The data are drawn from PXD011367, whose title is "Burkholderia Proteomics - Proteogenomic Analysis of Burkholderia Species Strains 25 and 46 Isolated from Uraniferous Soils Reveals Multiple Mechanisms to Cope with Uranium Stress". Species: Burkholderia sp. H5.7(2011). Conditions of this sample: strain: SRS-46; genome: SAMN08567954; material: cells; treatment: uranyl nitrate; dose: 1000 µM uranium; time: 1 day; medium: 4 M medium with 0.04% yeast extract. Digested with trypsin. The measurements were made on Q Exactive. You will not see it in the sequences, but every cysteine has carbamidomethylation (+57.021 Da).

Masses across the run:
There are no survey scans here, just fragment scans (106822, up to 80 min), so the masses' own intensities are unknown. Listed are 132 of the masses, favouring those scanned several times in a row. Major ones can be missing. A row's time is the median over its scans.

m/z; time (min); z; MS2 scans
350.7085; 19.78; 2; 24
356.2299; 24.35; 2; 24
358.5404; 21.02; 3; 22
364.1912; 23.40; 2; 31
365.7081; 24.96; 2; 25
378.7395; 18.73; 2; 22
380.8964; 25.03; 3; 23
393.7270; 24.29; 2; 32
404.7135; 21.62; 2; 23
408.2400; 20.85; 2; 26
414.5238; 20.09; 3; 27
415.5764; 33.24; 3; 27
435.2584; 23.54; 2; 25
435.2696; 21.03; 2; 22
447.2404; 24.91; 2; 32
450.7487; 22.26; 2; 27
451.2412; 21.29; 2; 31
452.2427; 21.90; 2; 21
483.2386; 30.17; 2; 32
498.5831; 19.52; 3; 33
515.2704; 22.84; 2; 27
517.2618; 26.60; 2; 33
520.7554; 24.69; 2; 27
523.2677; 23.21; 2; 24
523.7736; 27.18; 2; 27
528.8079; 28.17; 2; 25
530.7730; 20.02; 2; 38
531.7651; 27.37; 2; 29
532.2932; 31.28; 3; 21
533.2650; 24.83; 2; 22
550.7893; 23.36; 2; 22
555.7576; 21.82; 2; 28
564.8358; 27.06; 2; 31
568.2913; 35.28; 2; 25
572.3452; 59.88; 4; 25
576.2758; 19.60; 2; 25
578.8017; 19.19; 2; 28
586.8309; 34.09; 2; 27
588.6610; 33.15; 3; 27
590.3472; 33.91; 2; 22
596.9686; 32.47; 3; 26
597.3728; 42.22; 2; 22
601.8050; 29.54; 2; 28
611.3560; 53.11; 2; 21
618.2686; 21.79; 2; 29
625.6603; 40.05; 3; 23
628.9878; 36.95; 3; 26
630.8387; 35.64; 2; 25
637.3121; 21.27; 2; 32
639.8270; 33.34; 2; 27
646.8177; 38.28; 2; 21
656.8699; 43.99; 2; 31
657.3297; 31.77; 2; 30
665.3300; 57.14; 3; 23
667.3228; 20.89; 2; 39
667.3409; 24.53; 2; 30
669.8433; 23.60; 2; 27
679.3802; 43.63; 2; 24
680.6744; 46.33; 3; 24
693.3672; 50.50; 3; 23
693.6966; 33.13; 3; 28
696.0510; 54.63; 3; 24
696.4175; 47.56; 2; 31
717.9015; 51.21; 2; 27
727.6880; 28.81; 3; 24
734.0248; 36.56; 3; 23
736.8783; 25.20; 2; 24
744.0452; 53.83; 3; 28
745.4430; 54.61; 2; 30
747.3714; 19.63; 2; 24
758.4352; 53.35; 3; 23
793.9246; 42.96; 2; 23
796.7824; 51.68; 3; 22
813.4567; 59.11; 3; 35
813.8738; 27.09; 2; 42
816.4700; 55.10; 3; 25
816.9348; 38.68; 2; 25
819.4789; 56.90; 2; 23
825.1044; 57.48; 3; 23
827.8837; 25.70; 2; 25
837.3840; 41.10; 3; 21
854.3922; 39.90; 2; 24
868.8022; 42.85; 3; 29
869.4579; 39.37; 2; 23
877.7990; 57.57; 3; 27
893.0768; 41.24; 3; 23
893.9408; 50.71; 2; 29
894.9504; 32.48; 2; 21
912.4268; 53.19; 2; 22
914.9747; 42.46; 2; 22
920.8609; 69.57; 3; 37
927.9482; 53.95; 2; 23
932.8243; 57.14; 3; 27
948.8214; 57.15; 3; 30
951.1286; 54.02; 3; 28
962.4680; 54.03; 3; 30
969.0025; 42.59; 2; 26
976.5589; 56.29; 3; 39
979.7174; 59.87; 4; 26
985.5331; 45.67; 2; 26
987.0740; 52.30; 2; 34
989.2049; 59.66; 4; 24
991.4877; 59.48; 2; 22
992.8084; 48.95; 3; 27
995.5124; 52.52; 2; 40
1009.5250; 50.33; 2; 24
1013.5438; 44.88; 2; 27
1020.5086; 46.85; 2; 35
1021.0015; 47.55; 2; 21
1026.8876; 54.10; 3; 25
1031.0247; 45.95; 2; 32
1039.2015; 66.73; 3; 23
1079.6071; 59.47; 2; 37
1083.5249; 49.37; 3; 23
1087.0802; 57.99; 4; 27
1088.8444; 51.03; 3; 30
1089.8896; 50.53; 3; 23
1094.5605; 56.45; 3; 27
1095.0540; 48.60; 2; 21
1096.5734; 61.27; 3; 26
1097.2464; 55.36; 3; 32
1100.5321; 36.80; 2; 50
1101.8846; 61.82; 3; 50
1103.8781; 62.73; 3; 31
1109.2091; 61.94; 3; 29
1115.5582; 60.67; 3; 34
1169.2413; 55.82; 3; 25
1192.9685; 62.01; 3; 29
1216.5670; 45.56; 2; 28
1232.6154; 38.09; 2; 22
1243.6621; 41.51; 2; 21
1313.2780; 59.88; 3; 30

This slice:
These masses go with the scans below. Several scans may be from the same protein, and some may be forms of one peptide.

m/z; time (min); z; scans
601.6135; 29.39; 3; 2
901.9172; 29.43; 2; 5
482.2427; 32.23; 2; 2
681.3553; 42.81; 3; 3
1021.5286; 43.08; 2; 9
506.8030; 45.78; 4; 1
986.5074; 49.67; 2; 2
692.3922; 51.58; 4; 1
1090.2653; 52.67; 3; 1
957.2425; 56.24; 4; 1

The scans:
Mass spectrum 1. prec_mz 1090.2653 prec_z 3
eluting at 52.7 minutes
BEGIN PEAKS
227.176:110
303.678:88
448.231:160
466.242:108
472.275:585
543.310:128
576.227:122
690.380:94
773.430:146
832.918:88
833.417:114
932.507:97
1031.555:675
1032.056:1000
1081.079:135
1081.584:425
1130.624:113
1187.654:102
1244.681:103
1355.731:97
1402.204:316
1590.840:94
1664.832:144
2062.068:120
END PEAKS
Peak annotations: b2 = 227.176 | b5 = 472.275 | y5 = 543.310 | y6 = 690.380 | y18++ = 932.507 | y20++ = 1031.555 | y20++ 13C = 1032.056 | y21++ = 1081.079 | y21++ 13C = 1081.584 | y22++ = 1130.624 | b12-H2O = 1187.654 | y24++ = 1244.681 | y20 = 2062.068
Peptide: LLTGSSGYDIVVPTSNYAGKQIAAGIFAPLDK picked at isotope +2
Probability: 0.90
Source protein: Putrescine-binding periplasmic protein (E3D37_13980, A0AAX2RPP1, Burkholderia cepacia)

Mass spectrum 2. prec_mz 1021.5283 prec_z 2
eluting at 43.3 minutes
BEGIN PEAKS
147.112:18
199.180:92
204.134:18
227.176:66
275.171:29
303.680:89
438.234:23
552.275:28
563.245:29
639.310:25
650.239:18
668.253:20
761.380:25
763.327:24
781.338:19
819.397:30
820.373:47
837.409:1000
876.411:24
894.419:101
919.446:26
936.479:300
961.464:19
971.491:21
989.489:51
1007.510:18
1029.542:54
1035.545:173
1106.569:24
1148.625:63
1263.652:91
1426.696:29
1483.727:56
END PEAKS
Peak annotations: y1 = 147.112 | a2 = 199.180 | y2 = 204.134 | b2 = 227.176 | y3 = 275.171 | y4 = 438.234 | y5 = 552.275 | int(PTSNY) = 563.245 | y6 = 639.310 | b8-H2O = 761.380 | y8-H2O = 819.397 | y8-NH3 = 820.373 | y8 = 837.409 | b9-H2O = 876.411 | b9 = 894.419 | y9-NH3 = 919.446 | y9 = 936.479 | b10-H2O = 989.489 | b10 = 1007.510 | y10 = 1035.545 | b11 = 1106.569 | y11 = 1148.625 | y12 = 1263.652 | y14 = 1483.727
Peptide: LLTGSSGYDIVVPTSNYAGK
Probability: 0.99
Source protein: Putrescine-binding periplasmic protein (E3D37_13980, A0AAX2RPP1, Burkholderia cepacia)

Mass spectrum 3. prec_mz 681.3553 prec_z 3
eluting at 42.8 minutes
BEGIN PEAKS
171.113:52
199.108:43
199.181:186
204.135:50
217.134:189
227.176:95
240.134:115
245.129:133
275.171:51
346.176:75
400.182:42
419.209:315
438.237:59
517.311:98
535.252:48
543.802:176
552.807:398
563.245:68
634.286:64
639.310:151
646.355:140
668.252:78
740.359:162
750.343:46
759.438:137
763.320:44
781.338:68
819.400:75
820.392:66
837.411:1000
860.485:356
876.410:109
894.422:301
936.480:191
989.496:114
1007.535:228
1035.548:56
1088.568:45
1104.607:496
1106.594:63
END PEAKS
The same neutral mass as scan 2, in a different charge state. Shared peaks include that scan's b9, y2, y3, y4, y6, y8, y9 and y10.
Peak annotations: int(PT-CO) = 171.113 | int(PT) = 199.108 | a2 = 199.181 | y2 = 204.135 | b2 = 227.176 | y3 = 275.171 | int(PTSN) = 400.182 | y8++ = 419.209 | y4 = 438.237 | y5-NH3 = 535.252 | int(PTSNY) = 563.245 | int(PTSNYA) = 634.286 | y6 = 639.310 | y7 = 740.359 | y8-H2O = 819.400 | y8-NH3 = 820.392 | y8 = 837.411 | b9-H2O = 876.410 | b9 = 894.422 | y9 = 936.480 | b10-H2O = 989.496 | y10 = 1035.548 | b11-H2O = 1088.568
Peptide: LLTGSSGYDIVVPTSNYAGK
Probability: 0.99
Source protein: Putrescine-binding periplasmic protein (E3D37_13980, A0AAX2RPP1, Burkholderia cepacia)

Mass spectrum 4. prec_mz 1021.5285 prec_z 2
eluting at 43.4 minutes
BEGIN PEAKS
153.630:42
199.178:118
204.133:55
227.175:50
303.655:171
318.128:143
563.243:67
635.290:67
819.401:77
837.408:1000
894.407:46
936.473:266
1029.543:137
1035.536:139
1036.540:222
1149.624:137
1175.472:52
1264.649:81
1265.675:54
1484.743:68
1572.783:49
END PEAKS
The same precursor as scan 2 and at about the same time. Shared peaks include scan 2's b2, b9, y2, y8, y9 and y10.
Peak annotations: a2 = 199.178 | y2 = 204.133 | b2 = 227.175 | int(PTSNY) = 563.243 | y8-H2O = 819.401 | y8 = 837.408 | b9 = 894.407 | y9 = 936.473 | y10 = 1035.536
Peptide: LLTGSSGYDIVVPTSNYAGK
Probability: 0.90
Source protein: Putrescine-binding periplasmic protein (E3D37_13980, A0AAX2RPP1, Burkholderia cepacia)

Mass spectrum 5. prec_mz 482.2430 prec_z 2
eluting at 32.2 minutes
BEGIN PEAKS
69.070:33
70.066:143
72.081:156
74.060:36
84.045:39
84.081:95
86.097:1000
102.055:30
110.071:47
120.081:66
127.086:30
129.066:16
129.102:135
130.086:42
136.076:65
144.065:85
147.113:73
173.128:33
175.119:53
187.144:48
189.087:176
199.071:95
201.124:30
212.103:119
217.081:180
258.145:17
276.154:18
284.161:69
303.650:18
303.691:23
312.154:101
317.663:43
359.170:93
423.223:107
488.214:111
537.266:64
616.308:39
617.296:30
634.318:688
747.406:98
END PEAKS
Peak annotations: imm(P) = 70.066 | imm(T) = 74.060 | imm(E-H2O) = 84.045 | imm(K-NH3) = 84.081 | imm(L/I) = 86.097 | imm(E) = 102.055 | imm(F) = 120.081 | y1-H2O = 129.102 | y1-NH3 = 130.086 | y1 = 147.113 | a2 = 189.087 | b2-H2O = 199.071 | int(PN) = 212.103 | b2 = 217.081 | y2-H2O = 258.145 | y2 = 276.154 | b3-H2O = 312.154 | y5++ = 317.663 | int(PNF) = 359.170 | y3 = 423.223 | int(PNFE) = 488.214 | y4 = 537.266 | y5-H2O = 616.308 | y5-NH3 = 617.296 | y5 = 634.318 | y6 = 747.406
Peptide: DTIPNFEK
Probability: 0.99
Source protein: Putrescine-binding periplasmic protein (E3D37_13980, A0AAX2RPP1, Burkholderia cepacia)

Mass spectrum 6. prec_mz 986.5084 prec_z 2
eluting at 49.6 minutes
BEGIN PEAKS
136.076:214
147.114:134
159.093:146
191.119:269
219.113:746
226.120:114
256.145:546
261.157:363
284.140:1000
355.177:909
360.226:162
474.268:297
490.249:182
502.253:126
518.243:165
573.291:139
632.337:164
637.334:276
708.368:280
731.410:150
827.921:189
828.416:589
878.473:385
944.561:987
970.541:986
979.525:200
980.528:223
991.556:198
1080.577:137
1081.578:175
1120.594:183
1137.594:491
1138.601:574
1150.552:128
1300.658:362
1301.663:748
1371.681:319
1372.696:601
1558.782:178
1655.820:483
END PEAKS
Peak annotations: imm(Y) = 136.076 | y1 = 147.114 | imm(W) = 159.093 | a2 = 191.119 | b2 = 219.113 | y2 = 261.157 | int(PWA) = 355.177 | y3 = 360.226 | y4 = 474.268 | int(PWAY) = 518.243 | y5 = 637.334 | y6 = 708.368 | y15++ = 827.921 | y8 = 878.473 | y9 = 979.525 | y9 13C = 980.528 | y10 = 1080.577 | y10 13C = 1081.578 | y11 = 1137.594 | y11 13C = 1138.601 | y12 = 1300.658 | y13 = 1371.681
Peptide: FAVPWAYGTTGLAYNVNK
Probability: 0.99
Source protein: a variant or close relative of Putrescine-binding periplasmic protein (E3D37_13980, A0AAX2RPP1, Burkholderia cepacia)

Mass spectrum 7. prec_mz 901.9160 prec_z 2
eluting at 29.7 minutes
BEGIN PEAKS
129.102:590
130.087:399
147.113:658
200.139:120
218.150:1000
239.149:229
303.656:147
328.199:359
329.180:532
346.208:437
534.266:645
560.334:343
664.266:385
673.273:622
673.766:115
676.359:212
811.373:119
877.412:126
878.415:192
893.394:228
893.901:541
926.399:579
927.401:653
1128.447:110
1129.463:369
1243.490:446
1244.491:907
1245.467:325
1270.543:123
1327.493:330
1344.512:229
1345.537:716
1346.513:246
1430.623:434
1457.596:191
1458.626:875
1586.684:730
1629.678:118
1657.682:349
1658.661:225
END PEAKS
Peak annotations: y1-H2O = 129.102 | y1-NH3 = 130.087 | y1 = 147.113 | y2-H2O = 200.139 | y2 = 218.150 | b2-NH3 = 239.149 | y3-H2O = 328.199 | y3-NH3 = 329.180 | y3 = 346.208 | b4 = 534.266 | y5 = 560.334 | b11-NH3++ = 664.266 | b6 = 811.373 | y8 = 877.412 | precursor-NH3++ = 893.394 | b7 = 926.399 | b7 13C = 927.401 | b9 = 1128.447 | b10 = 1243.490 | b11-NH3 = 1327.493 | b11 = 1344.512 | b12 = 1457.596
Peptide: VRYDNYDSDDTLQAK
Probability: 0.99
Source protein: Putrescine-binding periplasmic protein (E3D37_13980, A0AAX2RPP1, Burkholderia cepacia)

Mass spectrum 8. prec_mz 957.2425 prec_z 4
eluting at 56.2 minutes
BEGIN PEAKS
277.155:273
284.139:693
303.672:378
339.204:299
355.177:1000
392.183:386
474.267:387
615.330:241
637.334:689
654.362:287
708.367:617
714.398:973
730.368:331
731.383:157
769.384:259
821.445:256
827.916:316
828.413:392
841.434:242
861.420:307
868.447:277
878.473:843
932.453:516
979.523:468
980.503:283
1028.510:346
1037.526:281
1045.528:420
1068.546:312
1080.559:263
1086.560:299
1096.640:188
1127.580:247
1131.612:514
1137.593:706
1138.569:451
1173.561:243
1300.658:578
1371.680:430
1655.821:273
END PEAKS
Relative to scan 6, the neutral mass is about 1853.94 Da heavier. The peaks in common include that scan's y6, y8, y9, y10, y11, y12, y13 and y15++.
Peak annotations: b2 = 277.155 | int(PW) = 284.139 | int(PQL) = 339.204 | int(PWA) = 355.177 | b3 = 392.183 | y4 = 474.267 | y5 = 637.334 | int(PQLMAL) = 654.362 | y6 = 708.367 | b6 = 730.368 | y7 = 821.445 | y15++ = 827.916 | y23+++ = 828.413 | b7 = 861.420 | y16-H2O++ = 868.447 | y8 = 878.473 | b8 = 932.453 | y9 = 979.523 | b9-NH3 = 1028.510 | b9 = 1045.528 | y10 = 1080.559 | b21++ = 1086.560 | b10-NH3 = 1127.580 | y11 = 1137.593 | y12 = 1300.658 | y13 = 1371.680
Peptide: YLDPQLMALVAGADPGNKFAVPWAYGTTGLAYNVNK
Probability: 0.99
Source protein: a variant or close relative of Putrescine-binding periplasmic protein (E3D37_13980, A0AAX2RPP1, Burkholderia cepacia)

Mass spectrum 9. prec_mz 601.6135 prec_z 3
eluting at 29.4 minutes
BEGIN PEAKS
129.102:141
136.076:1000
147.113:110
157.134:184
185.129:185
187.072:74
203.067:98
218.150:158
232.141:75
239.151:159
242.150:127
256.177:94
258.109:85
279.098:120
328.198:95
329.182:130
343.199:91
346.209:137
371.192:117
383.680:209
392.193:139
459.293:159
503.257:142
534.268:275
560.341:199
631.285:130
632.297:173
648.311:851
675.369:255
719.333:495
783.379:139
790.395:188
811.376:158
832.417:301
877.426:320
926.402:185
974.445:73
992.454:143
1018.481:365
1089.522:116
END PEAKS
The same neutral mass as scan 7, in a different charge state and at about the same time. Recurring here: that scan's b4, b6, b7, y1, y2, y3, y5 and y8.
Peak annotations: y1-H2O = 129.102 | imm(Y) = 136.076 | y1 = 147.113 | int(DS) = 203.067 | y2 = 218.150 | b2-NH3 = 239.151 | b2 = 256.177 | int(YD) = 279.098 | y3-H2O = 328.198 | y3-NH3 = 329.182 | int(TLQ) = 343.199 | y3 = 346.209 | y4 = 459.293 | b4 = 534.268 | y5 = 560.341 | b5-NH3 = 631.285 | b5 = 648.311 | y6 = 675.369 | a6 = 783.379 | y7 = 790.395 | b6 = 811.376 | y8 = 877.426 | b7 = 926.402 | y9-H2O = 974.445 | y9 = 992.454
Peptide: VRYDNYDSDDTLQAK
Probability: 0.99
Source protein: Putrescine-binding periplasmic protein (E3D37_13980, A0AAX2RPP1, Burkholderia cepacia)
Further peaks fit a co-eluting peptide: LAGELSEAAEGR (2+), giving b2 = 185.129 | y2 = 232.141 | b3 = 242.150 | b4 = 371.192 | y5 = 503.257 | y6 = 632.297 | y7 = 719.333 | y8 = 832.417 | y10 = 1018.481 | y11 = 1089.522

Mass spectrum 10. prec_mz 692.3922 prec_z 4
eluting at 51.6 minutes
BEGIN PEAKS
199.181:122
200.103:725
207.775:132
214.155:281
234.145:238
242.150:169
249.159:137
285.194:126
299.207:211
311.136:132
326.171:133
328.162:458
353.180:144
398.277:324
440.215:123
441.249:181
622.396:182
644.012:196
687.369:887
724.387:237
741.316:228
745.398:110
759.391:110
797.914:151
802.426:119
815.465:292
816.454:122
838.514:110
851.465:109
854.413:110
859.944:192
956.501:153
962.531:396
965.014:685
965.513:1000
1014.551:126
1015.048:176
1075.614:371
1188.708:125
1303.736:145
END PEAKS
Peak annotations: b2 = 200.103 | int(QI-CO) = 214.155 | y2 = 234.145 | int(QI) = 242.150 | int(GKV) = 285.194 | int(LGK) = 299.207 | b3-NH3 = 311.136 | int(PLD) = 326.171 | b3 = 328.162 | int(LGKV) = 398.277 | int(PLDN) = 440.215 | b4 = 441.249 | y6 = 687.369 | y12++ = 745.398 | y13++ = 802.426 | y7 = 815.465 | b8 = 838.514 | y14++ = 859.944 | y16-NH3++ = 956.501 | y8 = 962.531 | y16++ = 965.014 | y16++ 13C = 965.513 | y17++ = 1014.551 | y17++ 13C = 1015.048 | y9 = 1075.614 | y10 = 1188.708 | y11 = 1303.736
Peptide: AQQILGKVPLDNWDILFKPENISK
Probability: 0.65
Next best: AQQILGKVPLDNWDILFKPENLSK, probability 0.25
I/L variants: identical fragment masses.
Source protein: a variant or close relative of Putrescine-binding periplasmic protein (E3D37_13980, A0AAX2RPP1, Burkholderia cepacia)

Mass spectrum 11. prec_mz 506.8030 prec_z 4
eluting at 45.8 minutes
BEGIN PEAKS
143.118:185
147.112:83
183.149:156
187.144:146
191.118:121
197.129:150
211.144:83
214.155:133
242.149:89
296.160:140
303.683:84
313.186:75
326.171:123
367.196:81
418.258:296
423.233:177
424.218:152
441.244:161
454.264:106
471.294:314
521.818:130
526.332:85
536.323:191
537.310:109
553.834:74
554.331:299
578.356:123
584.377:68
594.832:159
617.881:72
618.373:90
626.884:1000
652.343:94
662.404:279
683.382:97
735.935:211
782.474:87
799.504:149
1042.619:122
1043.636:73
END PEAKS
Peak annotations: y1 = 147.112 | int(PL-CO) = 183.149 | int(PL) = 211.144 | a2 = 214.155 | b2 = 242.149 | b3-NH3 = 296.160 | b3 = 313.186 | int(PLD) = 326.171 | b4-NH3 = 367.196 | y11+++ = 418.258 | b5-H2O = 423.233 | b5-NH3 = 424.218 | b5 = 441.244 | y4-NH3 = 454.264 | y4 = 471.294 | y9++ = 521.818 | a6 = 526.332 | b6-H2O = 536.323 | b6 = 554.331 | y10++ = 578.356 | y5 = 584.377 | y11-H2O++ = 617.881 | y11-NH3++ = 618.373 | y11++ = 626.884 | y12++ = 662.404 | b7-H2O = 683.382 | y13++ = 735.935 | y7-NH3 = 782.474 | y7 = 799.504 | y9 = 1042.619
Peptide: QIAAGIFAPLDKSKLPNLK
Probability: 0.99
Source protein: Putrescine-binding periplasmic protein (E3D37_13980, A0AAX2RPP1, Burkholderia cepacia)

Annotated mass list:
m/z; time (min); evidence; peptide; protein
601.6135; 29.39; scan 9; VRYDNYDSDDTLQAK; Putrescine-binding periplasmic protein (A0AAX2RPP1)
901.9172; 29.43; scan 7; VRYDNYDSDDTLQAK; Putrescine-binding periplasmic protein (A0AAX2RPP1)
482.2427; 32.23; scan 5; DTIPNFEK; Putrescine-binding periplasmic protein (A0AAX2RPP1)
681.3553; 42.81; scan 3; LLTGSSGYDIVVPTSNYAGK; Putrescine-binding periplasmic protein (A0AAX2RPP1)
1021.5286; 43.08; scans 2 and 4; LLTGSSGYDIVVPTSNYAGK; Putrescine-binding periplasmic protein (A0AAX2RPP1)
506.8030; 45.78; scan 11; QIAAGIFAPLDKSKLPNLK; Putrescine-binding periplasmic protein (A0AAX2RPP1)
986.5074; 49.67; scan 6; FAVPWAYGTTGLAYNVNK; a variant or close relative of Putrescine-binding periplasmic protein (A0AAX2RPP1)
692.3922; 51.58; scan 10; AQQILGKVPLDNWDILFKPENISK (I or L uncertain); a variant or close relative of Putrescine-binding periplasmic protein (A0AAX2RPP1)
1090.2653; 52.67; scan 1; LLTGSSGYDIVVPTSNYAGKQIAAGIFAPLDK picked at isotope +2; Putrescine-binding periplasmic protein (A0AAX2RPP1)
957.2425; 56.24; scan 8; YLDPQLMALVAGADPGNKFAVPWAYGTTGLAYNVNK; a variant or close relative of Putrescine-binding periplasmic protein (A0AAX2RPP1)

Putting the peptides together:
- Scans 1, 2, 3, 4, 5, 6, 7, 8, 9, 10 and 11: 8 peptides of Putrescine-binding periplasmic protein (E3D37_13980, A0AAX2RPP1, Burkholderia cepacia) or of its close relatives.